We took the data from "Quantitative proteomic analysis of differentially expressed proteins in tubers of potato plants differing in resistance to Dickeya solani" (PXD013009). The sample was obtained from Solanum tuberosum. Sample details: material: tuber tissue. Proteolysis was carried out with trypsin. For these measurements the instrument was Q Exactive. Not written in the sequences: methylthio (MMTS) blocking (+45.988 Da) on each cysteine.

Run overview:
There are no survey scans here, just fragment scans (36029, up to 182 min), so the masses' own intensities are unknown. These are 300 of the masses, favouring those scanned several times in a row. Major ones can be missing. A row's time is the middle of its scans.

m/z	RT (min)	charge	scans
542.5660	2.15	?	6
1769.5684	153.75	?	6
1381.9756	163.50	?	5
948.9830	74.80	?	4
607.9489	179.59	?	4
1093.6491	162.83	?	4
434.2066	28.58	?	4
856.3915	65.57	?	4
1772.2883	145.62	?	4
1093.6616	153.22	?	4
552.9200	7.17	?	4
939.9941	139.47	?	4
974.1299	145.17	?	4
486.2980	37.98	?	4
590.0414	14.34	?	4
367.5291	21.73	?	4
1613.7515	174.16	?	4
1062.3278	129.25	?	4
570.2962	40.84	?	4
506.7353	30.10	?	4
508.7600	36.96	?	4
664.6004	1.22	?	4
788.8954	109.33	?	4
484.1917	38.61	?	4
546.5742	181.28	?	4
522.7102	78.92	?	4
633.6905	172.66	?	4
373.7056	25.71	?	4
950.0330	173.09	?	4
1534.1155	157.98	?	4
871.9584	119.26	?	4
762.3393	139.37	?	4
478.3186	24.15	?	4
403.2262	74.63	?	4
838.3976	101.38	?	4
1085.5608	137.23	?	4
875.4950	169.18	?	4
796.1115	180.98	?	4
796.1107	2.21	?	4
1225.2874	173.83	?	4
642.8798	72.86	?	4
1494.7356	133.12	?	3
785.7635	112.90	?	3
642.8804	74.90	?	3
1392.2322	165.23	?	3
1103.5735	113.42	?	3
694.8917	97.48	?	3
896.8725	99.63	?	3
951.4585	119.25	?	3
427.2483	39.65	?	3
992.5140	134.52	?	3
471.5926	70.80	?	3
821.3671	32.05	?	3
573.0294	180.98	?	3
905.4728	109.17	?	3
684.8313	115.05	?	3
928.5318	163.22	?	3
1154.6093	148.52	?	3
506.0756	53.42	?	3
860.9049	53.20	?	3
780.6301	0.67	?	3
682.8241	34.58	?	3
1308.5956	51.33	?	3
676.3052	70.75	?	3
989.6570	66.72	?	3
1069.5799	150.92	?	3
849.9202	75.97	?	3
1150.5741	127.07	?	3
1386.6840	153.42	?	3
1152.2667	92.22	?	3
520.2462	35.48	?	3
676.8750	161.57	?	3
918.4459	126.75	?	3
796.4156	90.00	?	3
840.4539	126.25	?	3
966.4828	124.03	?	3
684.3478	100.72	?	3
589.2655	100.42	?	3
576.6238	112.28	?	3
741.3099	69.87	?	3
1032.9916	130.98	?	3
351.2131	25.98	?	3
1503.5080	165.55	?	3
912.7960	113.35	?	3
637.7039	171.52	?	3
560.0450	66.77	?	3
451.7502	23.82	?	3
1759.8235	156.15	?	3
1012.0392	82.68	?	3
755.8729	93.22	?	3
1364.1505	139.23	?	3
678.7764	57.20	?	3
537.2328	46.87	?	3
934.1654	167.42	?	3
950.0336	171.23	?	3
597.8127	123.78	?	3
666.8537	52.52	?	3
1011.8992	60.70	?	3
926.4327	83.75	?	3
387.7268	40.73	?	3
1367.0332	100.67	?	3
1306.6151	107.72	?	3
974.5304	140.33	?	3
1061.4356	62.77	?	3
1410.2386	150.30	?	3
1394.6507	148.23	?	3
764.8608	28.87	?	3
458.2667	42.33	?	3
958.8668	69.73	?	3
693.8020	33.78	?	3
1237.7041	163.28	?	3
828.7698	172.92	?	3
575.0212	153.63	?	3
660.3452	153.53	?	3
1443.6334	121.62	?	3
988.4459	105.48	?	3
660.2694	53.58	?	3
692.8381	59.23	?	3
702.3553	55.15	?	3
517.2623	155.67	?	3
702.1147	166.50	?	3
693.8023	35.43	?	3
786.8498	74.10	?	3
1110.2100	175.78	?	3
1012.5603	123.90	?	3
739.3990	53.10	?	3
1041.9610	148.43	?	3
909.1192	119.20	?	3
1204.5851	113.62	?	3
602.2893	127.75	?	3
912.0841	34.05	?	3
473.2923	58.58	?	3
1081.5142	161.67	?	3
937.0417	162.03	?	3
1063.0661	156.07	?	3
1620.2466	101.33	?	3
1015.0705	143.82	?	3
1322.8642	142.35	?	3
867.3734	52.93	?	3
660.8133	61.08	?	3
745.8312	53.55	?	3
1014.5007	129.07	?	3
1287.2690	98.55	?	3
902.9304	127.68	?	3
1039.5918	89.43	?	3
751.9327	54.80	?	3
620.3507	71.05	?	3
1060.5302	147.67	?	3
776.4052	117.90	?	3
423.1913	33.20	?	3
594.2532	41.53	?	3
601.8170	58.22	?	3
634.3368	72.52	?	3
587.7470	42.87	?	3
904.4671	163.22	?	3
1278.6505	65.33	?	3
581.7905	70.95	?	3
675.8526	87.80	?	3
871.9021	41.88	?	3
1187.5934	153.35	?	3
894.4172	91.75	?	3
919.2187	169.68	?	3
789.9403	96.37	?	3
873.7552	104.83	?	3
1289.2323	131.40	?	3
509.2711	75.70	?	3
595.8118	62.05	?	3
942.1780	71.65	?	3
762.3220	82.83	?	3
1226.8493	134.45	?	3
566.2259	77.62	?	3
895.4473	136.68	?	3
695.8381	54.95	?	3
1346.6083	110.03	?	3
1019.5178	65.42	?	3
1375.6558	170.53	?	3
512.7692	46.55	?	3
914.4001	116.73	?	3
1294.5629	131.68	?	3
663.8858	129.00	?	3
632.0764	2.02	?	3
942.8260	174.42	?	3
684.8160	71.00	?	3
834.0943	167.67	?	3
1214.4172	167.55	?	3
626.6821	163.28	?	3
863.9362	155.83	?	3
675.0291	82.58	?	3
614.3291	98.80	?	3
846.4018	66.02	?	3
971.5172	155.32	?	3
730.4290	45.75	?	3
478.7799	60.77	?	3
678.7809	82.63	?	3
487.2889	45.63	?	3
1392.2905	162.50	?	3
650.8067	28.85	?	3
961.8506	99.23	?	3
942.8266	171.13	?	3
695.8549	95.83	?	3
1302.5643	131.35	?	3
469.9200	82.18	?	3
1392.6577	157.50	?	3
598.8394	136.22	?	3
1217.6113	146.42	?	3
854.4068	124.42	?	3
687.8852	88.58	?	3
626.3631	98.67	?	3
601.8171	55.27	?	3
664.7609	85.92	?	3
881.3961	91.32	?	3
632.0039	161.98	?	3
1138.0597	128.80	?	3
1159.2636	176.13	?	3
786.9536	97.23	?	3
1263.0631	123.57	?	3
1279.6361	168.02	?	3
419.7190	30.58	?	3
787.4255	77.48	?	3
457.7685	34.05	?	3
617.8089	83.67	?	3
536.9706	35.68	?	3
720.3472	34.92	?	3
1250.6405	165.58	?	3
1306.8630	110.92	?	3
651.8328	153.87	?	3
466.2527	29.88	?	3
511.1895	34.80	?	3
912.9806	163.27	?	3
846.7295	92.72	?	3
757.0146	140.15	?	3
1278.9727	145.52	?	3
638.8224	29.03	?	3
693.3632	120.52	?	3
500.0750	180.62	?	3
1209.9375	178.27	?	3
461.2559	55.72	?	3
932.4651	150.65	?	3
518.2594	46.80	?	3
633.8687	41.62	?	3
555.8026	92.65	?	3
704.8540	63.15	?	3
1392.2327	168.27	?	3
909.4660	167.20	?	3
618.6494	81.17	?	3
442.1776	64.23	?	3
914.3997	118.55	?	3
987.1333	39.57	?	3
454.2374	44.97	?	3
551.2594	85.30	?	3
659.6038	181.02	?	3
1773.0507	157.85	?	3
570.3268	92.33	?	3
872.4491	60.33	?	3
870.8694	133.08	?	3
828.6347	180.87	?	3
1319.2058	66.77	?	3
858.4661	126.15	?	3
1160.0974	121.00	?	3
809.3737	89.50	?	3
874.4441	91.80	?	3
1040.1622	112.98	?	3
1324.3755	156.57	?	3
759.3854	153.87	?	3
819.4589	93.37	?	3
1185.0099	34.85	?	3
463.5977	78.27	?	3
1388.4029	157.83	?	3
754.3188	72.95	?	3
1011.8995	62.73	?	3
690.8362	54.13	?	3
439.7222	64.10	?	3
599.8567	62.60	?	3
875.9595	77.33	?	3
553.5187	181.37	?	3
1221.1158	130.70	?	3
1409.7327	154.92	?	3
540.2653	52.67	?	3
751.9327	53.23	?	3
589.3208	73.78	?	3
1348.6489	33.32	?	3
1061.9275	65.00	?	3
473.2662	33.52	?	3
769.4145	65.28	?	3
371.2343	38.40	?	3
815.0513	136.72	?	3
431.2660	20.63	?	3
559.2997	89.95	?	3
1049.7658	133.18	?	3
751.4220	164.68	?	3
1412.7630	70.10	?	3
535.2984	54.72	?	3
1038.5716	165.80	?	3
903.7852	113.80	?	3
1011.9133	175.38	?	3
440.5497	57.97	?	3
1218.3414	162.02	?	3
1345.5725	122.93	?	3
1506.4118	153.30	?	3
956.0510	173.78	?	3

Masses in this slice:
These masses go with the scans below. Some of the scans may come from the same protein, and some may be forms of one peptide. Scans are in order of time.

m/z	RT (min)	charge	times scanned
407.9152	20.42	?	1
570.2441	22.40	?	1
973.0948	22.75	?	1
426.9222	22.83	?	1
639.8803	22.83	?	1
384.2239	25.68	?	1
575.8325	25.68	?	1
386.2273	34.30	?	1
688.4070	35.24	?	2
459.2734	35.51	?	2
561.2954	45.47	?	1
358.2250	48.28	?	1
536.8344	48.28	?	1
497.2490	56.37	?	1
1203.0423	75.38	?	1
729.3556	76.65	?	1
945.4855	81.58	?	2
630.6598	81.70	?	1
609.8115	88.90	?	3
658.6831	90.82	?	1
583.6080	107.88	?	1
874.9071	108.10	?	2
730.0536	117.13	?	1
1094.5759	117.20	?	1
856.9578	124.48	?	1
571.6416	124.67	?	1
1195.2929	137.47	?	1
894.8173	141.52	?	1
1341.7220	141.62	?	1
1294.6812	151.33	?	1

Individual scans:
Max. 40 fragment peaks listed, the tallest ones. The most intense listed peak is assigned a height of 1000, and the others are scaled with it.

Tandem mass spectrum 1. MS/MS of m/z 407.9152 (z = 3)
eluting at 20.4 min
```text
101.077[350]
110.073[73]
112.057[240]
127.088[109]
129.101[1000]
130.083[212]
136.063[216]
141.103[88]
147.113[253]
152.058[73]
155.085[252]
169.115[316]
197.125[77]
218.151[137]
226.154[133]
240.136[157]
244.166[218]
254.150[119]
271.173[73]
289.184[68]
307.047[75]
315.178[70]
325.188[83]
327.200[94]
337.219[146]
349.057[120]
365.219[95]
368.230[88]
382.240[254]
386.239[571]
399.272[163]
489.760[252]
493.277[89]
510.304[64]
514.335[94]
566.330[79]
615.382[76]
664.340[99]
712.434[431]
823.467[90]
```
Fragment annotation:
m/z 147.113: y1 +K
m/z 218.151: y2 +A
m/z 289.184: y3 +A
m/z 386.239: y4 +P
m/z 514.335: y5 +K
m/z 615.382: y6 +T
m/z 712.434: y7 +P
m/z 382.240: b4
m/z 510.304: b5 +Q
m/z 129.101: y1-18
m/z 368.230: y4-18
m/z 823.467: y8-17
m/z 365.219: b4-17
m/z 493.277: b5-17
m/z 240.136: internal-PAA
m/z 254.150: internal-GPV
m/z 325.188: internal-PVQ
m/z 327.200: internal-PTK
m/z 566.330: internal-PTKPAA
Proposed peptide: KGPVQPTKPAAK
P(correct): 99%

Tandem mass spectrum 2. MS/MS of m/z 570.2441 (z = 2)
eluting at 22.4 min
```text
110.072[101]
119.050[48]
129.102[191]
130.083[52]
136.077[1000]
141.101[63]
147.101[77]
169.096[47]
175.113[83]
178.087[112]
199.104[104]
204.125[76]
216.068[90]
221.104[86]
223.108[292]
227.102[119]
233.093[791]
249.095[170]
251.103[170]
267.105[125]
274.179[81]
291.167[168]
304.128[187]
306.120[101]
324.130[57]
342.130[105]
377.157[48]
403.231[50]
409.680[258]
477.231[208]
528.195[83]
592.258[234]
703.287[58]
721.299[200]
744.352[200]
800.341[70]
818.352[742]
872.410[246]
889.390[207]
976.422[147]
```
Fragment annotation:
m/z 291.167: y3 +SGK
m/z 477.231: y5 +GE
m/z 592.258: y6 +D
m/z 721.299: y7 +E
m/z 818.352: y8 +P
m/z 409.680: y8^2+
m/z 889.390: y9 +A
m/z 976.422: y10 +S
m/z 251.103: b2 +YS
m/z 129.102: y1-18
m/z 703.287: y7-18
m/z 800.341: y8-18
m/z 233.093: b2-18
m/z 304.128: b3-18
m/z 223.108: a2
m/z 141.101: internal-AP-28
m/z 169.096: internal-AP
m/z 227.102: internal-PE
m/z 342.130: internal-PED
m/z 528.195: internal-PEDGE
m/z 136.077: imm. Y
Proposed peptide: YSAPEDGESGK
P(correct): 99%

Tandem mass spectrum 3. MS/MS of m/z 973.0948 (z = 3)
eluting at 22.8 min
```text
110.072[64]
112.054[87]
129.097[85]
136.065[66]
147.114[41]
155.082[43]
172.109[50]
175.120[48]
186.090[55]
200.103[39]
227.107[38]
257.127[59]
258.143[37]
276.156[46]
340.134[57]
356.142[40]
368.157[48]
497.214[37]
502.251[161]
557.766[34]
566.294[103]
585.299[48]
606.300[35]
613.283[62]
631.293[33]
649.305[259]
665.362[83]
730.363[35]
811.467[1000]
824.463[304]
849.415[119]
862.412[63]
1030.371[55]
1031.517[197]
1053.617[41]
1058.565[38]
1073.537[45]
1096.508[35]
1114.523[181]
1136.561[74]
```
Fragment annotation:
m/z 147.114: y1 +K
m/z 276.156: y2 +E
m/z 502.251: y4 +PE
m/z 631.293: y5 +E
m/z 1114.523: y9
m/z 557.766: y9^2+
m/z 200.103: b2 +QA
m/z 257.127: b3 +G
m/z 258.143: y2-18
m/z 613.283: y5-18
m/z 1096.508: y9-18
m/z 368.157: b4-17
m/z 172.109: a2
Proposed peptide: QAGQEDAGDTNKESTAAEPEEKEPEEK
P(correct): 65%
Next best: QAGQEDAGDNNKDSTAAEPEEKEPEEK via the M+1 peak (25%)
The evidence is split between these peptides.

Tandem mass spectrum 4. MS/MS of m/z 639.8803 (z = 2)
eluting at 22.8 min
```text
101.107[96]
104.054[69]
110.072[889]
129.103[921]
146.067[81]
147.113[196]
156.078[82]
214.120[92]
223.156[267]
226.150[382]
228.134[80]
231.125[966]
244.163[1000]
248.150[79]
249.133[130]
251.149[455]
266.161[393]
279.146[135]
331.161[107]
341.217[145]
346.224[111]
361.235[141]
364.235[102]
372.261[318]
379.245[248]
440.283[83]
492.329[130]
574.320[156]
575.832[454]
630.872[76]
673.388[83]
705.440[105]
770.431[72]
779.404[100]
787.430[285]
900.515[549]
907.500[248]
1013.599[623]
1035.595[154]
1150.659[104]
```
Fragment annotation:
m/z 147.113: y1 +K
m/z 244.163: y2 +P
m/z 372.261: y3 +K
m/z 574.320: y5 +SD
m/z 673.388: y6 +V
m/z 787.430: y7 +N
m/z 900.515: y8 +I
m/z 1013.599: y9 +L
m/z 1150.659: y10 +H
m/z 575.832: y10^2+
m/z 266.161: b2 +KH
m/z 379.245: b3 +L
m/z 492.329: b4 +I
m/z 705.440: b6 +NV
m/z 907.500: b8 +SD
m/z 1035.595: b9 +K
m/z 129.103: y1-18
m/z 248.150: b2-18
m/z 249.133: b2-17
m/z 361.235: b3-18
m/z 101.107: a1
m/z 630.872: precursor-18^2+
m/z 214.120: internal-NV
m/z 223.156: internal-HL-28
m/z 228.134: internal-IN
m/z 251.149: internal-HL
m/z 331.161: internal-SDK
m/z 341.217: internal-LIN
m/z 364.235: internal-HLI
m/z 110.072: imm. H
Proposed peptide: KHLINVSDKPK
P(correct): 99%

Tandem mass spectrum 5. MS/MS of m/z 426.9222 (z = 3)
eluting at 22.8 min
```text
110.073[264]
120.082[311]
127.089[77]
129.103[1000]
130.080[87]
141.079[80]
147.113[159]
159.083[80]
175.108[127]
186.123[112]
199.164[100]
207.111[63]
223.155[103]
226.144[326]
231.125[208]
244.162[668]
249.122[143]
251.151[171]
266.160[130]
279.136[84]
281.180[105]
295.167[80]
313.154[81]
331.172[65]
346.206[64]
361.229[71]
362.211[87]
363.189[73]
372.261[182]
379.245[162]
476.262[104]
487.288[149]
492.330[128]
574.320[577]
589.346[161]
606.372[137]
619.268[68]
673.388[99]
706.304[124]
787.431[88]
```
The same neutral mass as scan 4, in a different charge state and at about the same time. Recurring here: that scan's b3, b4, y1, y2, y3, y5, y6 and y7.
Fragment annotation:
m/z 147.113: y1 +K
m/z 244.162: y2 +P
m/z 372.261: y3 +K
m/z 487.288: y4 +D
m/z 574.320: y5 +S
m/z 673.388: y6 +V
m/z 787.431: y7 +N
m/z 266.160: b2 +KH
m/z 379.245: b3 +L
m/z 492.330: b4 +I
m/z 606.372: b5 +N
m/z 129.103: y1-18
m/z 589.346: b5-17
m/z 223.155: internal-HL-28
m/z 251.151: internal-HL
m/z 110.073: imm. H
Proposed peptide: KHLINVSDKPK
P(correct): 99%

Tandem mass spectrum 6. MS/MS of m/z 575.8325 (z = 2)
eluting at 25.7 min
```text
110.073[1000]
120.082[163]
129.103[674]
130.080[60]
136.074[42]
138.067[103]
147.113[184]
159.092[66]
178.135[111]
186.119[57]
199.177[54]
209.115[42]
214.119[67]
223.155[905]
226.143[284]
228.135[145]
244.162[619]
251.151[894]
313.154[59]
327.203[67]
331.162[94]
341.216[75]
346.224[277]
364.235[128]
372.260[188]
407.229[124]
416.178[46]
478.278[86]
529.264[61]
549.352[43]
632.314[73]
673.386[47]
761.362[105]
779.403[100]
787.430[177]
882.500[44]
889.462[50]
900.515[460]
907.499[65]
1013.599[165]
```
Compared with scan 5, this peptide measures about 128.09 Da lighter. Recurring here: scan 5's y1, y2, y3, y6 and y7. Moved by the same mass: scan 5's b3 to 251.151 (b2 here), b4 to 364.235 (b3 here), b5 to 478.278 (b4 here).
Fragment annotation:
m/z 147.113: y1 +K
m/z 244.162: y2 +P
m/z 372.260: y3 +K
m/z 673.386: y6 +VSD
m/z 787.430: y7 +N
m/z 900.515: y8 +I
m/z 1013.599: y9 +L
m/z 251.151: b2 +HL
m/z 364.235: b3 +I
m/z 478.278: b4 +N
m/z 779.403: b7 +VSD
m/z 907.499: b8 +K
m/z 129.103: y1-18
m/z 882.500: y8-18
m/z 346.224: b3-18
m/z 223.155: a2
m/z 214.119: internal-NV
m/z 228.135: internal-IN
m/z 327.203: internal-INV
m/z 331.162: internal-SDK
m/z 341.216: internal-LIN
m/z 416.178: internal-NVSD
m/z 110.073: imm. H
Proposed peptide: HLINVSDKPK
P(correct): 99%

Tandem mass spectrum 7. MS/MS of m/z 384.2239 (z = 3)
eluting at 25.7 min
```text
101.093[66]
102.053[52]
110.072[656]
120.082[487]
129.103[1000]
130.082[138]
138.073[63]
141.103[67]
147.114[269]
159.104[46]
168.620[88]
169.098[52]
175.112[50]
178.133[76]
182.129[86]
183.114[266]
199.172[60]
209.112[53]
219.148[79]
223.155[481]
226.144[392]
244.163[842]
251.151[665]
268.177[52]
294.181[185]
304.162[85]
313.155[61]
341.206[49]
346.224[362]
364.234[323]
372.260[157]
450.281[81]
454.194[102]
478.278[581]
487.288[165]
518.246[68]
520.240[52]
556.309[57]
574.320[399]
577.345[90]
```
The same neutral mass as scan 6, in a different charge state and at about the same time. The peaks in common include scan 6's b2, b3, b4, y1, y2 and y3.
Fragment annotation:
m/z 147.114: y1 +K
m/z 244.163: y2 +P
m/z 372.260: y3 +K
m/z 487.288: y4 +D
m/z 574.320: y5 +S
m/z 251.151: b2 +HL
m/z 364.234: b3 +I
m/z 478.278: b4 +N
m/z 577.345: b5 +V
m/z 129.103: y1-18
m/z 556.309: y5-18
m/z 346.224: b3-18
m/z 223.155: a2
m/z 450.281: a4
m/z 110.072: imm. H
Proposed peptide: HLINVSDKPK
P(correct): 99%

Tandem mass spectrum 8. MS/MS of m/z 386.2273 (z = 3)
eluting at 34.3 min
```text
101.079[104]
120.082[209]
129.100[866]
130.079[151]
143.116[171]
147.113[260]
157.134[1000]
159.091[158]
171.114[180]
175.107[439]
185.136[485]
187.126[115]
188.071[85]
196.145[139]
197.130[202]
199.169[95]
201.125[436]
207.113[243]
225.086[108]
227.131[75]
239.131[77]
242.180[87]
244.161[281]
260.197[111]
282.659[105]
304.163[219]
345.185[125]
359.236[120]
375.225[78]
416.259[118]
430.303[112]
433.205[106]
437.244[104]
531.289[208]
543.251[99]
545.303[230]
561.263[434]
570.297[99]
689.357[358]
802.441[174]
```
Fragment annotation:
m/z 304.163: y2 +ER
m/z 433.205: y3 +E
m/z 561.263: y4 +Q
m/z 689.357: y5 +K
m/z 345.185: y5^2+
m/z 802.441: y6 +L
m/z 437.244: y7^2+ +A
m/z 543.251: y4-18
m/z 157.134: a2
Proposed peptide: ALVALKQEER
P(correct): 98%

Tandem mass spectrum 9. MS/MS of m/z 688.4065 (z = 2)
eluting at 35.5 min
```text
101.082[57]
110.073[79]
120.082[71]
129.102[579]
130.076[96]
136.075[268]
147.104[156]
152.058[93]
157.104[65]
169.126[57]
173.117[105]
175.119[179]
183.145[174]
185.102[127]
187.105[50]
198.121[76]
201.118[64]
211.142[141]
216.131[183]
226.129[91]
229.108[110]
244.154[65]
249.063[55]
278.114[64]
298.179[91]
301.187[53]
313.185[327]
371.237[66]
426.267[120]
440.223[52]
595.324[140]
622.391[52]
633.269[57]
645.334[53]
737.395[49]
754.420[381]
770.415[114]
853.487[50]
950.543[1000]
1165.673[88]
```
Fragment annotation:
m/z 175.119: y1 +R
m/z 754.420: y7
m/z 853.487: y8 +V
m/z 950.543: y9 +P
m/z 1165.673: y11 +SK
m/z 211.142: b2 +LP
m/z 298.179: b3 +S
m/z 426.267: b4 +K
m/z 622.391: b6 +PV
m/z 737.395: y7-17
m/z 313.185: internal-PSK
Proposed peptide: LPSKPVPPSQAVR
P(correct): 99%

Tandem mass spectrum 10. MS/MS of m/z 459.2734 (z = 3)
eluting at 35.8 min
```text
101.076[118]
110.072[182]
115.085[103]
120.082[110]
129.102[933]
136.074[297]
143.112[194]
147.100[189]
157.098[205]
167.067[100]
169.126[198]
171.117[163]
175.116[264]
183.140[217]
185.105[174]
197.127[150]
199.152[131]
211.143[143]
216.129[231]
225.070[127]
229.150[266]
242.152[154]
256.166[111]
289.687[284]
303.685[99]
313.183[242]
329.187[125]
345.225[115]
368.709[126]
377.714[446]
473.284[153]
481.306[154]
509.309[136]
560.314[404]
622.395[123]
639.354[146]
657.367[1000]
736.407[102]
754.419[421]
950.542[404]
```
The same neutral mass as scan 9, at another charge and at about the same time. Shared peaks include that scan's b2, b6, y1, y7 and y9.
Fragment annotation:
m/z 175.116: y1 +R
m/z 345.225: y3 +AV
m/z 473.284: y4 +Q
m/z 560.314: y5 +S
m/z 657.367: y6 +P
m/z 329.187: y6^2+
m/z 754.419: y7 +P
m/z 377.714: y7^2+
m/z 950.542: y9 +PV
m/z 211.143: b2 +LP
m/z 622.395: b6
m/z 639.354: y6-18
m/z 736.407: y7-18
m/z 368.709: y7-18^2+
m/z 197.127: internal-PV
m/z 509.309: internal-PSKPV
Proposed peptide: LPSKPVPPSQAVR
P(correct): 99%

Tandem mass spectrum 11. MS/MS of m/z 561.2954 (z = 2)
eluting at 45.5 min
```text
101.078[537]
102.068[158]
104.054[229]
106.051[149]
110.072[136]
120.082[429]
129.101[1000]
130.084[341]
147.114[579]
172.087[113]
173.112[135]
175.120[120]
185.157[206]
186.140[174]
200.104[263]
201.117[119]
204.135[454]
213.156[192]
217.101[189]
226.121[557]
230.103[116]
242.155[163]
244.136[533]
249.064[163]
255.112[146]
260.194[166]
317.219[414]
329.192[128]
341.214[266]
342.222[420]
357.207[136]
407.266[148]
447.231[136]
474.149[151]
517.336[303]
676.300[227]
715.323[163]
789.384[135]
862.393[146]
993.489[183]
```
Fragment annotation:
m/z 147.114: y1 +K
m/z 260.194: y2 +I
m/z 407.266: y3 +F
m/z 993.489: y8
m/z 715.323: b6
m/z 862.393: b7 +F
m/z 129.101: y1-18
m/z 130.084: y1-17
m/z 226.121: b2-17
m/z 474.149: internal-NDDE
m/z 120.082: imm. F
Proposed peptide: KNDDEIFIK
P(correct): 99%

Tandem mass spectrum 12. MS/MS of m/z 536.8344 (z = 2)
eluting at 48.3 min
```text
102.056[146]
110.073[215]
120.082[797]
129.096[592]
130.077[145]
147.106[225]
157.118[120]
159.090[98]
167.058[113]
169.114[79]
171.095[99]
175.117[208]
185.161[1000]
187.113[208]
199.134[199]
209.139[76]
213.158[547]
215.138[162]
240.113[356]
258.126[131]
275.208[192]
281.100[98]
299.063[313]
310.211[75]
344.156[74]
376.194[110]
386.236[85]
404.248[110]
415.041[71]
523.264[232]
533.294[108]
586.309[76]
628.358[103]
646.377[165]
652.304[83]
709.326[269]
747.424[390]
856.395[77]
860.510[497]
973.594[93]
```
Fragment annotation:
m/z 275.208: y2 +KK
m/z 404.248: y3 +E
m/z 533.294: y4 +E
m/z 646.377: y5 +L
m/z 747.424: y6 +T
m/z 860.510: y7 +L
m/z 973.594: y8 +L
m/z 213.158: b2 +VL
m/z 386.236: y3-18
m/z 102.056: imm. E
Proposed peptide: VLLTLEEKK
P(correct): 99%

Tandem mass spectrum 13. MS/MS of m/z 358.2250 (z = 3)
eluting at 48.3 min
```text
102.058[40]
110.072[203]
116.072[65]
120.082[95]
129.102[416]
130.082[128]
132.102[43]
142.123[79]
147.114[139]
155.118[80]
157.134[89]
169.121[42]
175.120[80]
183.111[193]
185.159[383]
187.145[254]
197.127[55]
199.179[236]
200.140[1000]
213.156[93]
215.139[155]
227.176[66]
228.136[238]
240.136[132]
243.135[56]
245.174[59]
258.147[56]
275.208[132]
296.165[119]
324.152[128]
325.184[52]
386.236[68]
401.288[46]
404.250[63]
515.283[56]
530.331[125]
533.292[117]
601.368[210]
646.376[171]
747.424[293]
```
Same neutral mass as scan 12, in a different charge state and at about the same time. Shared peaks include that scan's y2, y3, y4, y5 and y6.
Fragment annotation:
m/z 147.114: y1 +K
m/z 275.208: y2 +K
m/z 404.250: y3 +E
m/z 533.292: y4 +E
m/z 646.376: y5 +L
m/z 747.424: y6 +T
m/z 129.102: y1-18
m/z 386.236: y3-18
m/z 515.283: y4-18
m/z 258.147: y4-18^2+
Proposed peptide: VLLTLEEKK
P(correct): 99%

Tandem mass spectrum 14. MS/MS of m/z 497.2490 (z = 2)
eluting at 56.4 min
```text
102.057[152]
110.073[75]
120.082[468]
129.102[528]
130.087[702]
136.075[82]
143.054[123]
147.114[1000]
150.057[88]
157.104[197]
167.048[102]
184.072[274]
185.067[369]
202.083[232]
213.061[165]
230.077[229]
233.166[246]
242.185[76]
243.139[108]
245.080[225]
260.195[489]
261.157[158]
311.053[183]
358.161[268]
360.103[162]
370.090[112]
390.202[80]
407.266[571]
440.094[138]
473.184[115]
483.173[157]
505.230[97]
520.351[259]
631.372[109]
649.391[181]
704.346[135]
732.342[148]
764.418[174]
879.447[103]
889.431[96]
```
Relative to scan 11, the neutral mass is about 128.09 Da lighter. Recurring here: that scan's y1, y2 and y3.
Fragment annotation:
m/z 147.114: y1 +K
m/z 260.195: y2 +I
m/z 407.266: y3 +F
m/z 520.351: y4 +I
m/z 649.391: y5 +E
m/z 764.418: y6 +D
m/z 879.447: y7 +D
m/z 230.077: b2 +ND
m/z 129.102: y1-18
m/z 130.087: y1-17
m/z 242.185: y2-18
m/z 202.083: a2
m/z 358.161: internal-DEI
m/z 360.103: internal-DDE
m/z 390.202: internal-EIF
m/z 473.184: internal-DDEI
m/z 505.230: internal-DEIF
m/z 120.082: imm. F
Proposed peptide: NDDEIFIK
P(correct): 99%

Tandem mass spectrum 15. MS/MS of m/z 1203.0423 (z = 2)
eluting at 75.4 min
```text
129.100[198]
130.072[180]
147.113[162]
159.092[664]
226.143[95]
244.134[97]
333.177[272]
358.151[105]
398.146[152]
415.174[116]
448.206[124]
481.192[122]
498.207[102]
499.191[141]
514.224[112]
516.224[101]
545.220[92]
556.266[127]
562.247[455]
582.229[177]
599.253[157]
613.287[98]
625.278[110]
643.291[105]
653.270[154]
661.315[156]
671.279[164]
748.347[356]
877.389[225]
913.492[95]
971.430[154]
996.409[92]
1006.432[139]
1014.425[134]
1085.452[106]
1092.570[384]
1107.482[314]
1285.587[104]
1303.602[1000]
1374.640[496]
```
Fragment annotation:
m/z 147.113: y1 +K
m/z 333.177: y3 +GE
m/z 448.206: y4 +D
m/z 562.247: y5 +N
m/z 661.315: y6 +V
m/z 748.347: y7 +S
m/z 877.389: y8 +E
m/z 1006.432: y9 +E
m/z 1107.482: y10 +T
m/z 1303.602: y12 +PV
m/z 1374.640: y13 +A
m/z 358.151: b3 +GNW
m/z 415.174: b4 +G
m/z 516.224: b5 +T
m/z 545.220: y5-17
m/z 1285.587: y12-18
m/z 398.146: b4-17
m/z 498.207: b5-18
m/z 499.191: b5-17
m/z 599.253: b6-18
m/z 671.279: b7-17
m/z 1014.425: b10-17
m/z 1085.452: b11-17
m/z 556.266: internal-PVTEE
m/z 643.291: internal-PVTEES
m/z 159.092: imm. W
Proposed peptide: GNWGTTADDIAPVTEESVNDGEK
P(correct): 99%

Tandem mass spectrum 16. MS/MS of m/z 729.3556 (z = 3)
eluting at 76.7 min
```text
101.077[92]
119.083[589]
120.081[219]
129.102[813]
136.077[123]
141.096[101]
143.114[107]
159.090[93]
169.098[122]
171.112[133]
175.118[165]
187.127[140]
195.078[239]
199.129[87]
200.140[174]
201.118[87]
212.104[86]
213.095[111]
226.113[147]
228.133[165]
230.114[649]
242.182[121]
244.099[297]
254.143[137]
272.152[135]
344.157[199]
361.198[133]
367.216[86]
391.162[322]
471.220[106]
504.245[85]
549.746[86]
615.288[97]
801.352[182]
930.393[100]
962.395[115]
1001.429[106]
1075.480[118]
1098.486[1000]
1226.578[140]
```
Fragment annotation:
m/z 175.118: y1 +R
m/z 615.288: y4 +NYY
m/z 801.352: y6 +GE
m/z 930.393: y7 +E
m/z 1001.429: y8 +A
m/z 1098.486: y9 +P
m/z 549.746: y9^2+
m/z 1226.578: y10 +K
m/z 230.114: b2 +TQ
m/z 344.157: b3 +N
m/z 212.104: b2-18
m/z 391.162: internal-NEF
m/z 471.220: internal-NINE
m/z 504.245: internal-INEF
m/z 120.081: imm. F
m/z 136.077: imm. Y
Proposed peptide: TQNINEFLKPAEGENYYR
P(correct): 99%

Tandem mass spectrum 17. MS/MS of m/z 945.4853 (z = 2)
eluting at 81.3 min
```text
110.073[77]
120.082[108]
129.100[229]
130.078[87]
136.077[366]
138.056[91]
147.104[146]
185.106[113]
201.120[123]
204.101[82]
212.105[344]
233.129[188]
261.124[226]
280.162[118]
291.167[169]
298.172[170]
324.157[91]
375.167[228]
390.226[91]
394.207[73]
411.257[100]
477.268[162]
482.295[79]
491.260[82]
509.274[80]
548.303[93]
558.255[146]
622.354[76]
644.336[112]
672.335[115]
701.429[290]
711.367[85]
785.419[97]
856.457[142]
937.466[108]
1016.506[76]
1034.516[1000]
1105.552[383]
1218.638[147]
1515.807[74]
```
Fragment annotation:
m/z 291.167: y3 +GSK
m/z 477.268: y5 +SV
m/z 548.303: y6 +A
m/z 711.367: y7 +Y
m/z 937.466: y9 +PE
m/z 1034.516: y10 +P
m/z 1105.552: y11 +A
m/z 1218.638: y12 +I
m/z 1515.807: y15 +PSL
m/z 261.124: b2 +YP
m/z 375.167: b3 +N
m/z 672.335: b6 +PSL
m/z 785.419: b7 +I
m/z 856.457: b8 +A
m/z 1016.506: y10-18
m/z 233.129: a2
m/z 212.105: internal-PN
m/z 324.157: internal-PPE
m/z 482.295: internal-PSLIA
m/z 509.274: internal-PNPSL
m/z 558.255: internal-PPEYA
m/z 622.354: internal-PNPSLI
m/z 136.077: imm. Y
Proposed peptide: YPNPSLIAPPEYASVGSK
P(correct): 99%

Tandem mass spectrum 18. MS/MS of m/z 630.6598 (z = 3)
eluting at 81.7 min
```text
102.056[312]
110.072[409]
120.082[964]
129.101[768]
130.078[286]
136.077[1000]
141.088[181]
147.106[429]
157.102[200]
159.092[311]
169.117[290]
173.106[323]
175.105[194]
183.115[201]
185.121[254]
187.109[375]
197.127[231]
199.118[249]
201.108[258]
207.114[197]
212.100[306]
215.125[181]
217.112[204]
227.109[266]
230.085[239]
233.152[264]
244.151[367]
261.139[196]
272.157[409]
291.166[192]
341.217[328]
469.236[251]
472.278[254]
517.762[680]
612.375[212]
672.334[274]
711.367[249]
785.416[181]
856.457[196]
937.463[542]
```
Same neutral mass as scan 17, at another charge and at about the same time. The peaks in common include that scan's b6, b7, b8, y3, y7 and y9.
Fragment annotation:
m/z 291.166: y3 +GSK
m/z 711.367: y7
m/z 937.463: y9 +PE
m/z 469.236: y9^2+
m/z 517.762: y10^2+ +P
m/z 672.334: b6
m/z 785.416: b7 +I
m/z 856.457: b8 +A
m/z 129.101: y1-18
m/z 187.109: y4-17^2+
m/z 102.056: imm. E
m/z 136.077: imm. Y
Proposed peptide: YPNPSLIAPPEYASVGSK
P(correct): 90%

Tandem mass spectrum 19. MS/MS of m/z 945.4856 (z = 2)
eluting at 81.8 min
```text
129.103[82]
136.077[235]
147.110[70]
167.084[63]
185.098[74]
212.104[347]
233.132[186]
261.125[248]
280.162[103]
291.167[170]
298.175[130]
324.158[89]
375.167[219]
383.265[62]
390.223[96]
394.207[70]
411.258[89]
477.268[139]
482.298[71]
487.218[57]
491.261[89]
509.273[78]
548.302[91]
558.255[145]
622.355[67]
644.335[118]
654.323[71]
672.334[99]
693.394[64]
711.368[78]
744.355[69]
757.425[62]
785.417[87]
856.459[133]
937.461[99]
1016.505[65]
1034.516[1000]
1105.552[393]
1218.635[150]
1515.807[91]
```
The same precursor as scan 17. The peaks in common include scan 17's y5, y6, y7, y9, y10, y11, y12 and y15.
Fragment annotation:
m/z 147.110: y1 +K
m/z 291.167: y3 +GS
m/z 477.268: y5 +SV
m/z 548.302: y6 +A
m/z 711.368: y7 +Y
m/z 937.461: y9 +PE
m/z 1034.516: y10 +P
m/z 1105.552: y11 +A
m/z 1218.635: y12 +I
m/z 1515.807: y15 +PSL
m/z 261.125: b2 +YP
m/z 375.167: b3 +N
m/z 672.334: b6 +PSL
m/z 785.417: b7 +I
m/z 856.459: b8 +A
m/z 129.103: y1-18
m/z 1016.505: y10-18
m/z 654.323: b6-18
m/z 233.132: a2
m/z 757.425: a7
m/z 212.104: internal-PN
m/z 298.175: internal-PSL
m/z 324.158: internal-PPE
m/z 411.258: internal-PSLI
m/z 482.298: internal-PSLIA
m/z 487.218: internal-PPEY
m/z 509.273: internal-PNPSL
m/z 558.255: internal-PPEYA
m/z 622.355: internal-PNPSLI
m/z 136.077: imm. Y
Proposed peptide: YPNPSLIAPPEYASVGSK
P(correct): 99%

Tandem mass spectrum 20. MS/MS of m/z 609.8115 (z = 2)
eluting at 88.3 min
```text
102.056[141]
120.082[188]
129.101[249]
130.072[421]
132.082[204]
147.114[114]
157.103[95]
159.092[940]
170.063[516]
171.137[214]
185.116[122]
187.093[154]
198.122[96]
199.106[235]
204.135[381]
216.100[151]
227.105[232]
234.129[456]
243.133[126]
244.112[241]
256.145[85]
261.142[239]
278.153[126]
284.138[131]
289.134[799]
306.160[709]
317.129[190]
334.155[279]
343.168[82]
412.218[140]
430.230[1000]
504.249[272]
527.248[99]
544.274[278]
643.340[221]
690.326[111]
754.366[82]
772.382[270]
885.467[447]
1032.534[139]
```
Fragment annotation:
m/z 147.114: y1 +K
m/z 204.135: y2 +G
m/z 430.230: y4 +PE
m/z 544.274: y5 +N
m/z 643.340: y6 +V
m/z 772.382: y7 +E
m/z 885.467: y8 +L
m/z 1032.534: y9 +F
m/z 334.155: b2 +WF
m/z 412.218: y4-18
m/z 527.248: y5-17
m/z 754.366: y7-18
m/z 306.160: a2
m/z 243.133: internal-LE
m/z 102.056: imm. E
m/z 120.082: imm. F
m/z 159.092: imm. W
Proposed peptide: WFLEVNPEGK
P(correct): 99%

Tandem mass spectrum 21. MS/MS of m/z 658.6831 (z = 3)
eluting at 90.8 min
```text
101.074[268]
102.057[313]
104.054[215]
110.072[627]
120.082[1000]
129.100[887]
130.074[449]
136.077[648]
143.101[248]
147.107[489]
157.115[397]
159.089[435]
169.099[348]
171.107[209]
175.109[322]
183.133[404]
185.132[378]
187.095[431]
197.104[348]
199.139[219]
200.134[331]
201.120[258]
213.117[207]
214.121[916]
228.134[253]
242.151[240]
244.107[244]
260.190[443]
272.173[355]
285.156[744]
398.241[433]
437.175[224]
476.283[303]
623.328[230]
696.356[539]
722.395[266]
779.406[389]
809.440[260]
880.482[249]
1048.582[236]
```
Fragment annotation:
m/z 476.283: y4
m/z 1048.582: y9
m/z 214.121: b2 +VN
m/z 104.054: imm. M
Proposed peptide: VNLDNELQSMQLLSNKK
P(correct): 60%

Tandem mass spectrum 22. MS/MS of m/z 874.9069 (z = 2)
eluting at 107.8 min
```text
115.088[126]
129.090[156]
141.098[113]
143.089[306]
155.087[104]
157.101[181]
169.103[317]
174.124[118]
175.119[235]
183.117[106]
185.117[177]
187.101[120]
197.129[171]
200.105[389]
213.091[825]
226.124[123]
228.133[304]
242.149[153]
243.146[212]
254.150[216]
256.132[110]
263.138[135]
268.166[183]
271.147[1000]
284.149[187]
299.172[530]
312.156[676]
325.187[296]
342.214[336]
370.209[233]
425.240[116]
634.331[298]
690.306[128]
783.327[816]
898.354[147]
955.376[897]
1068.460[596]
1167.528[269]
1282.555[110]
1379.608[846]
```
Fragment annotation:
m/z 175.119: y1 +R
m/z 634.331: y5
m/z 783.327: y6 +C
m/z 898.354: y7 +D
m/z 955.376: y8 +G
m/z 1068.460: y9 +L
m/z 1167.528: y10 +V
m/z 1282.555: y11 +D
m/z 1379.608: y12 +P
m/z 690.306: y12^2+
m/z 242.149: b3 +AAV
m/z 299.172: b4 +G
m/z 370.209: b5 +A
m/z 115.088: a2
m/z 342.214: a5
m/z 228.133: internal-AVG
m/z 312.156: internal-PDV
m/z 325.187: internal-VGAP
m/z 425.240: internal-PDVL
Proposed peptide: AAVGAPDVLGDCPFSQR
P(correct): 99%

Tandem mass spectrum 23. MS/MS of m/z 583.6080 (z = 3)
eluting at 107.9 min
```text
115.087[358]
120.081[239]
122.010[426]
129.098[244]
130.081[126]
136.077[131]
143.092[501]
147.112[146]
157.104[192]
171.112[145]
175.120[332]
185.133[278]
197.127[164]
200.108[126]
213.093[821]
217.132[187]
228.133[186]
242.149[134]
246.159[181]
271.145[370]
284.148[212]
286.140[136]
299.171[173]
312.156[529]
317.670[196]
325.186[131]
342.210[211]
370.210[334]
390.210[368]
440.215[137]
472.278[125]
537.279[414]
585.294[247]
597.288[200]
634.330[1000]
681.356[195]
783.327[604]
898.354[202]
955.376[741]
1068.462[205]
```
The same neutral mass as scan 22, at another charge and at about the same time. Shared peaks include that scan's b4, b5, y1, y5, y6, y7, y8 and y9.
Fragment annotation:
m/z 175.120: y1 +R
m/z 390.210: y3 +SQ
m/z 537.279: y4 +F
m/z 634.330: y5 +P
m/z 317.670: y5^2+
m/z 783.327: y6 +C
m/z 898.354: y7 +D
m/z 955.376: y8 +G
m/z 1068.462: y9 +L
m/z 242.149: b3 +AAV
m/z 299.171: b4 +G
m/z 370.210: b5 +A
m/z 681.356: b8 +PDV
m/z 115.087: a2
m/z 171.112: internal-AV
m/z 228.133: internal-AVG
m/z 286.140: internal-LGD
m/z 312.156: internal-PDV
m/z 325.186: internal-VGAP
m/z 597.288: internal-PDVLGD
m/z 120.081: imm. F
Proposed peptide: AAVGAPDVLGDCPFSQR
P(correct): 99%

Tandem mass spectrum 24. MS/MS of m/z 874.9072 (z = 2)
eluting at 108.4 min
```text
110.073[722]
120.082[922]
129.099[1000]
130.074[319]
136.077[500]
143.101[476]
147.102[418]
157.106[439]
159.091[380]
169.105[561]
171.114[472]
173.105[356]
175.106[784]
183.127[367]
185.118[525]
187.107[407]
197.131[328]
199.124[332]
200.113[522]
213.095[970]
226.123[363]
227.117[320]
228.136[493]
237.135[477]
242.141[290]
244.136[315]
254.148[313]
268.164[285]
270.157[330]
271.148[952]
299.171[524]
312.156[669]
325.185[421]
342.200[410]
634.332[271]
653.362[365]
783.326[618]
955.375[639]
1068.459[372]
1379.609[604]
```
Same precursor as scan 22. Shared peaks include that scan's b4, y5, y6, y8, y9 and y12.
Fragment annotation:
m/z 634.332: y5
m/z 783.326: y6 +C
m/z 955.375: y8 +GD
m/z 1068.459: y9 +L
m/z 1379.609: y12 +PDV
m/z 299.171: b4
m/z 157.106: y1-18
m/z 120.082: imm. F
Proposed peptide: AAVGAPDVLGDCPFSQR
P(correct): 90%

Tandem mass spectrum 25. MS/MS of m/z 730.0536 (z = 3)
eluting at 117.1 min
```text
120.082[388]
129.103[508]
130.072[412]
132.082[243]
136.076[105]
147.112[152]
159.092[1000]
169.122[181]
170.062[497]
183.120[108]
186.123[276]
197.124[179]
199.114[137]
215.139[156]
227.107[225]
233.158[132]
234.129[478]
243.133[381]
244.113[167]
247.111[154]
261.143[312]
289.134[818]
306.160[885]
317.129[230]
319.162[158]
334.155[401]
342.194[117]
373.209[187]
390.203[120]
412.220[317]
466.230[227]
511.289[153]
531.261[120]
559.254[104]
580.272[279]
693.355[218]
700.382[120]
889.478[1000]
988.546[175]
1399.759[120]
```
Against scan 20, the neutral mass is about 969.53 Da heavier. The peaks in common include scan 20's b2 and y1. Shifted by that mass: that scan's y4 to 1399.759 (y13 here).
Fragment annotation:
m/z 147.112: y1 +K
m/z 319.162: y3 +GD
m/z 466.230: y4 +F
m/z 580.272: y5 +N
m/z 693.355: y6 +I
m/z 889.478: y8 +PV
m/z 988.546: y9 +V
m/z 1399.759: y13
m/z 700.382: y13^2+
m/z 334.155: b2 +WF
m/z 129.103: y1-18
m/z 306.160: a2
m/z 186.123: internal-GK
m/z 215.139: internal-LE-28
m/z 243.133: internal-LE
m/z 390.203: internal-FLE
m/z 412.220: internal-PEGK
m/z 511.289: internal-PEGKV
m/z 120.082: imm. F
m/z 159.092: imm. W
Proposed peptide: WFLEVNPEGKVPVINFGDK
P(correct): 99%

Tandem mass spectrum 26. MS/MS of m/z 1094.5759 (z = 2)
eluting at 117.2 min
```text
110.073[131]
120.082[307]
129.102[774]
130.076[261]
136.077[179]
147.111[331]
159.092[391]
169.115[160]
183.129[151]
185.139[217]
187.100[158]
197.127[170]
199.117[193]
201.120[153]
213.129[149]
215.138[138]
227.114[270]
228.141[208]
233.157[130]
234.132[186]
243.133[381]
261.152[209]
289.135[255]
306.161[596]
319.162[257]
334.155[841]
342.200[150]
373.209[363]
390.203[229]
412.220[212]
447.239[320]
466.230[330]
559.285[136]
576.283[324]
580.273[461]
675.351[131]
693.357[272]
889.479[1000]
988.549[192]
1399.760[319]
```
The same neutral mass as scan 25, at another charge and at about the same time. Shared peaks include scan 25's y1, y3, y4, y5, y6, y8, y9 and y13.
Fragment annotation:
m/z 147.111: y1 +K
m/z 319.162: y3 +GD
m/z 466.230: y4 +F
m/z 580.273: y5 +N
m/z 693.357: y6 +I
m/z 889.479: y8 +PV
m/z 988.549: y9 +V
m/z 1399.760: y13
m/z 334.155: b2 +WF
m/z 447.239: b3 +L
m/z 576.283: b4 +E
m/z 675.351: b5 +V
m/z 129.102: y1-18
m/z 306.161: a2
m/z 197.127: internal-VP
m/z 215.138: internal-LE-28
m/z 243.133: internal-LE
m/z 390.203: internal-FLE
m/z 412.220: internal-PEGK
m/z 120.082: imm. F
m/z 159.092: imm. W
Proposed peptide: WFLEVNPEGKVPVINFGDK
P(correct): 99%

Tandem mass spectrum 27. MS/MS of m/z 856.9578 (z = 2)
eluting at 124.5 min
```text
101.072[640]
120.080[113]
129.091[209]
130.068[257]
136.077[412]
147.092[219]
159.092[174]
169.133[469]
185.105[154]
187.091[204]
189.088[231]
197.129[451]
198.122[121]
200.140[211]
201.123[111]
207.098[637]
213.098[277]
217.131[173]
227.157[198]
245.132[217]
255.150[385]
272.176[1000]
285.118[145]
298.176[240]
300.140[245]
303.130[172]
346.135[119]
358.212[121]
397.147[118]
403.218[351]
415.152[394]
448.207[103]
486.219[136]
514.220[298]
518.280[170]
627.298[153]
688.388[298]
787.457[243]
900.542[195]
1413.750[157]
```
Fragment annotation:
m/z 518.280: y4
m/z 688.388: y6 +GI
m/z 787.457: y7 +V
m/z 900.542: y8 +I
m/z 1413.750: y13
m/z 272.176: a2
m/z 627.298: internal-PDSDVI
m/z 159.092: imm. W
Proposed peptide: WIPDSDVIVGIIEEK
P(correct): 90%

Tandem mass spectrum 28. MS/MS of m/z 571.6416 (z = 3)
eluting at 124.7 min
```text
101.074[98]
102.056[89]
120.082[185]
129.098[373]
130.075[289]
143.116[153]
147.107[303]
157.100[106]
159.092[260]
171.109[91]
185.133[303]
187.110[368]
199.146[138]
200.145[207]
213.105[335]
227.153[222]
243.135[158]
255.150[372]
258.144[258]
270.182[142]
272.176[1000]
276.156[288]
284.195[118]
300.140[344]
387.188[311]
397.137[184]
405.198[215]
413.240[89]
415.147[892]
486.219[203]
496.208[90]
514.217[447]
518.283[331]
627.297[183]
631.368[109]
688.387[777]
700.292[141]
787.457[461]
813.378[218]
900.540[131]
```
The same neutral mass as scan 27, in a different charge state and at about the same time. Recurring here: that scan's y4, y6, y7 and y8.
Fragment annotation:
m/z 276.156: y2 +EK
m/z 405.198: y3 +E
m/z 518.283: y4 +I
m/z 631.368: y5 +I
m/z 688.387: y6 +G
m/z 787.457: y7 +V
m/z 900.540: y8 +I
m/z 813.378: b7
m/z 258.144: y2-18
m/z 387.188: y3-18
m/z 272.176: a2
m/z 270.182: internal-IVG
m/z 284.195: internal-GII
m/z 413.240: internal-GIIE
m/z 415.147: internal-PDSD
m/z 514.217: internal-PDSDV
m/z 627.297: internal-PDSDVI
m/z 102.056: imm. E
m/z 159.092: imm. W
Proposed peptide: WIPDSDVIVGIIEEK
P(correct): 99%

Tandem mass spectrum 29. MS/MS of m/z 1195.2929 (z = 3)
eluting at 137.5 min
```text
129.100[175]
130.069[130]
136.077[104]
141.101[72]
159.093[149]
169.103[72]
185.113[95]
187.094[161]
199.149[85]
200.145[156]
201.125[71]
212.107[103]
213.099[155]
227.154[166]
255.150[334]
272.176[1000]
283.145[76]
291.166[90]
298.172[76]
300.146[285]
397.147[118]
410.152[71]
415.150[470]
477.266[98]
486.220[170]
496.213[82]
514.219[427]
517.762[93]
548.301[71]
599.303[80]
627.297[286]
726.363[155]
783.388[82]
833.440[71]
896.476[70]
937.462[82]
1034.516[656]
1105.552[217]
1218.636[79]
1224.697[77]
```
Against scan 18, the neutral mass is about 1693.90 Da heavier. Shared peaks include scan 18's y3, y9 and y10^2+.
Fragment annotation:
m/z 291.166: y3 +GSK
m/z 477.266: y5 +SV
m/z 548.301: y6 +A
m/z 937.462: y9 +PEY
m/z 1034.516: y10 +P
m/z 517.762: y10^2+
m/z 1105.552: y11 +A
m/z 1218.636: y12 +I
m/z 272.176: a2
m/z 627.297: internal-PDSDVI
m/z 136.077: imm. Y
m/z 159.093: imm. W
Proposed peptide: WIPDSDVIVGIIEEKYPNPSLIAPPEYASVGSK
P(correct): 60%

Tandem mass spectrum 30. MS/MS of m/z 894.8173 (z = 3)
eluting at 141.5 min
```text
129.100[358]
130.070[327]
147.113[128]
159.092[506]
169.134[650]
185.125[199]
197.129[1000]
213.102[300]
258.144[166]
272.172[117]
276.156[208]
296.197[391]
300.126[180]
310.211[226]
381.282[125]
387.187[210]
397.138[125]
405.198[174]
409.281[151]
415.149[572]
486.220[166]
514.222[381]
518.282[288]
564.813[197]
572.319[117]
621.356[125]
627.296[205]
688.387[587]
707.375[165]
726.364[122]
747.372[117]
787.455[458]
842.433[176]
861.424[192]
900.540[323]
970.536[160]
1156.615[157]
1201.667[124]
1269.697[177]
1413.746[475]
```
Against scan 28, the neutral mass is about 969.53 Da heavier. The peaks in common include scan 28's y2, y3, y4, y6, y7 and y8.
Fragment annotation:
m/z 147.113: y1 +K
m/z 276.156: y2 +E
m/z 405.198: y3 +E
m/z 518.282: y4 +I
m/z 688.387: y6 +GI
m/z 787.455: y7 +V
m/z 900.540: y8 +I
m/z 1201.667: y11 +SDV
m/z 1413.746: y13 +PD
m/z 707.375: y13^2+
m/z 197.129: b2 +VP
m/z 296.197: b3 +V
m/z 409.281: b4 +I
m/z 842.433: b8
m/z 970.536: b9 +K
m/z 1156.615: b10 +W
m/z 1269.697: b11 +I
m/z 258.144: y2-18
m/z 130.070: y2-17^2+
m/z 387.187: y3-18
m/z 169.134: a2
m/z 310.211: internal-PVI
m/z 415.149: internal-PDSD
m/z 627.296: internal-PDSDVI
m/z 159.092: imm. W
Proposed peptide: VPVINFGDKWIPDSDVIVGIIEEK
P(correct): 99%

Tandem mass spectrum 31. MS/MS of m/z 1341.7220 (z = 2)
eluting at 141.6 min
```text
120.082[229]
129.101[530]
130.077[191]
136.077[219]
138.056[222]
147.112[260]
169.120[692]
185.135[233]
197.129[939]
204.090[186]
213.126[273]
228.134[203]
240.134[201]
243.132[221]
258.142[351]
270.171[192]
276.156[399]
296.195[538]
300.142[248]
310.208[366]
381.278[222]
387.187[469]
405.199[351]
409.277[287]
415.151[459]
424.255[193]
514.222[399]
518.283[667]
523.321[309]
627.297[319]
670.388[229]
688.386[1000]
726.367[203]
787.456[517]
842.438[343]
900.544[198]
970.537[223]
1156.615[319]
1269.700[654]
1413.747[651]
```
Same neutral mass as scan 30, at another charge and at about the same time. Shared peaks include scan 30's y1, y2, y3, y4, y6, y7, y8 and y13.
Fragment annotation:
m/z 147.112: y1 +K
m/z 276.156: y2 +E
m/z 405.199: y3 +E
m/z 518.283: y4 +I
m/z 688.386: y6 +GI
m/z 787.456: y7 +V
m/z 900.544: y8 +I
m/z 1413.747: y13
m/z 197.129: b2 +VP
m/z 296.195: b3 +V
m/z 409.277: b4 +I
m/z 523.321: b5 +N
m/z 670.388: b6 +F
m/z 842.438: b8 +GD
m/z 970.537: b9 +K
m/z 1156.615: b10 +W
m/z 1269.700: b11 +I
m/z 129.101: y1-18
m/z 258.142: y2-18
m/z 387.187: y3-18
m/z 228.134: internal-IN
m/z 243.132: internal-IE
m/z 424.255: internal-PVIN
m/z 627.297: internal-PDSDVI
m/z 120.082: imm. F
Proposed peptide: VPVINFGDKWIPDSDVIVGIIEEK
P(correct): 99%

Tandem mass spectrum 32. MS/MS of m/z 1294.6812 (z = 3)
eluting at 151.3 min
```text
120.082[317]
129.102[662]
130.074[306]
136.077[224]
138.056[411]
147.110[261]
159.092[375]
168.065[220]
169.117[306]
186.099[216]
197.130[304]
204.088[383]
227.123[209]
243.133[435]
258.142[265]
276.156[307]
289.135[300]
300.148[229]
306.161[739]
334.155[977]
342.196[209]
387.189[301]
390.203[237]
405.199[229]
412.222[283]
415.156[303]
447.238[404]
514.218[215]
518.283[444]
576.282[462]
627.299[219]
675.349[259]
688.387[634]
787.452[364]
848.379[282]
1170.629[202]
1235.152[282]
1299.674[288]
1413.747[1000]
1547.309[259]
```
Compared with scan 30, this peptide measures about 1199.59 Da heavier. Shared peaks include that scan's y1, y2, y3, y4, y6, y7 and y13.
Fragment annotation:
m/z 147.110: y1 +K
m/z 276.156: y2 +E
m/z 405.199: y3 +E
m/z 518.283: y4 +I
m/z 688.387: y6 +GI
m/z 787.452: y7 +V
m/z 1413.747: y13
m/z 334.155: b2 +WF
m/z 447.238: b3 +L
m/z 576.282: b4 +E
m/z 675.349: b5 +V
m/z 1299.674: b11
m/z 1235.152: b21^2+
m/z 129.102: y1-18
m/z 258.142: y2-18
m/z 387.189: y3-18
m/z 306.161: a2
m/z 197.130: internal-VP
m/z 243.133: internal-LE
m/z 390.203: internal-FLE
m/z 412.222: internal-PEGK
m/z 514.218: internal-PDSDV
m/z 627.299: internal-PDSDVI
m/z 120.082: imm. F
m/z 159.092: imm. W
Proposed peptide: WFLEVNPEGKVPVINFGDKWIPDSDVIVGIIEEK
P(correct): 90%

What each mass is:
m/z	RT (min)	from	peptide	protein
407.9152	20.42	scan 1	KGPVQPTKPAAK	Nuclear RNA binding protein-like (Q38M48)
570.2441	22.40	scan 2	YSAPEDGESGK	Nuclear RNA binding protein-like (Q38M48)
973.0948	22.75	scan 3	QAGQEDAGDTNKESTAAEPEEKEPEEK (uncertain)	Nuclear RNA binding protein-like (Q38M48), if the peptide is right
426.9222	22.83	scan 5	KHLINVSDKPK	GST N-terminal domain-containing protein (A0ABQ7UXG8)
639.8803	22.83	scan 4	KHLINVSDKPK	GST N-terminal domain-containing protein (A0ABQ7UXG8)
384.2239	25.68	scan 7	HLINVSDKPK	GST N-terminal domain-containing protein (A0ABQ7UXG8)
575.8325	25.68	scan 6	HLINVSDKPK	GST N-terminal domain-containing protein (A0ABQ7UXG8)
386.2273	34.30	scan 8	ALVALKQEER	Nuclear RNA binding protein-like (Q38M48)
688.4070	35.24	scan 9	LPSKPVPPSQAVR	Nuclear RNA binding protein-like (Q38M48)
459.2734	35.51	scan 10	LPSKPVPPSQAVR	Nuclear RNA binding protein-like (Q38M48)
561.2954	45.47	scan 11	KNDDEIFIK	Nuclear RNA binding protein-like (Q38M48)
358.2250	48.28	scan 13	VLLTLEEKK	GST N-terminal domain-containing protein (A0ABQ7UXG8)
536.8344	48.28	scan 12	VLLTLEEKK	GST N-terminal domain-containing protein (A0ABQ7UXG8)
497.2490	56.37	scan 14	NDDEIFIK	Nuclear RNA binding protein-like (Q38M48)
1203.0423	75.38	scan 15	GNWGTTADDIAPVTEESVNDGEK	a variant or close relative of Nuclear RNA binding protein-like (Q38M48)
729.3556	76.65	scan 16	TQNINEFLKPAEGENYYR	a variant or close relative of Nuclear RNA binding protein-like (Q38M48)
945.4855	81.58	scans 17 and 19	YPNPSLIAPPEYASVGSK	a variant or close relative of GST N-terminal domain-containing protein (A0ABQ7UXG8)
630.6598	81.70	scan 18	YPNPSLIAPPEYASVGSK	a variant or close relative of GST N-terminal domain-containing protein (A0ABQ7UXG8)
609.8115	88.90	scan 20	WFLEVNPEGK	GST N-terminal domain-containing protein (A0ABQ7UXG8)
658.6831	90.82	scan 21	VNLDNELQSMQLLSNKK (uncertain)	a variant or close relative of Nuclear RNA binding protein-like (Q38M48), if the peptide is right
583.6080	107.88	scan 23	AAVGAPDVLGDCPFSQR	GST N-terminal domain-containing protein (A0ABQ7UXG8)
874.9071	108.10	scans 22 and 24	AAVGAPDVLGDCPFSQR	GST N-terminal domain-containing protein (A0ABQ7UXG8)
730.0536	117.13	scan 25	WFLEVNPEGKVPVINFGDK	GST N-terminal domain-containing protein (A0ABQ7UXG8)
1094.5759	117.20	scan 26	WFLEVNPEGKVPVINFGDK	GST N-terminal domain-containing protein (A0ABQ7UXG8)
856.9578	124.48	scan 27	WIPDSDVIVGIIEEK	GST N-terminal domain-containing protein (A0ABQ7UXG8)
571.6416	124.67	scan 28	WIPDSDVIVGIIEEK	GST N-terminal domain-containing protein (A0ABQ7UXG8)
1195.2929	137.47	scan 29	WIPDSDVIVGIIEEKYPNPSLIAPPEYASVGSK (uncertain)	a variant or close relative of GST N-terminal domain-containing protein (A0ABQ7UXG8), if the peptide is right
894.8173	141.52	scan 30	VPVINFGDKWIPDSDVIVGIIEEK	GST N-terminal domain-containing protein (A0ABQ7UXG8)
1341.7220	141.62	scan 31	VPVINFGDKWIPDSDVIVGIIEEK	GST N-terminal domain-containing protein (A0ABQ7UXG8)
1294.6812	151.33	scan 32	WFLEVNPEGKVPVINFGDKWIPDSDVIVGIIEEK	GST N-terminal domain-containing protein (A0ABQ7UXG8)

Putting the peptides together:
- Scans 1, 2, 8, 9, 10, 11, 14, 15 and 16: 8 peptides of Nuclear RNA binding protein-like (Q38M48) or of its close relatives. Scans 3 and 21 may belong here too.
- Scans 4, 5, 6, 7, 12, 13, 17, 18, 19, 20, 22, 23, 24, 25, 26, 27, 28, 30, 31 and 32: 10 peptides of GST N-terminal domain-containing protein (KY290_025725, A0ABQ7UXG8) or of its close relatives. Scan 29 may belong here too.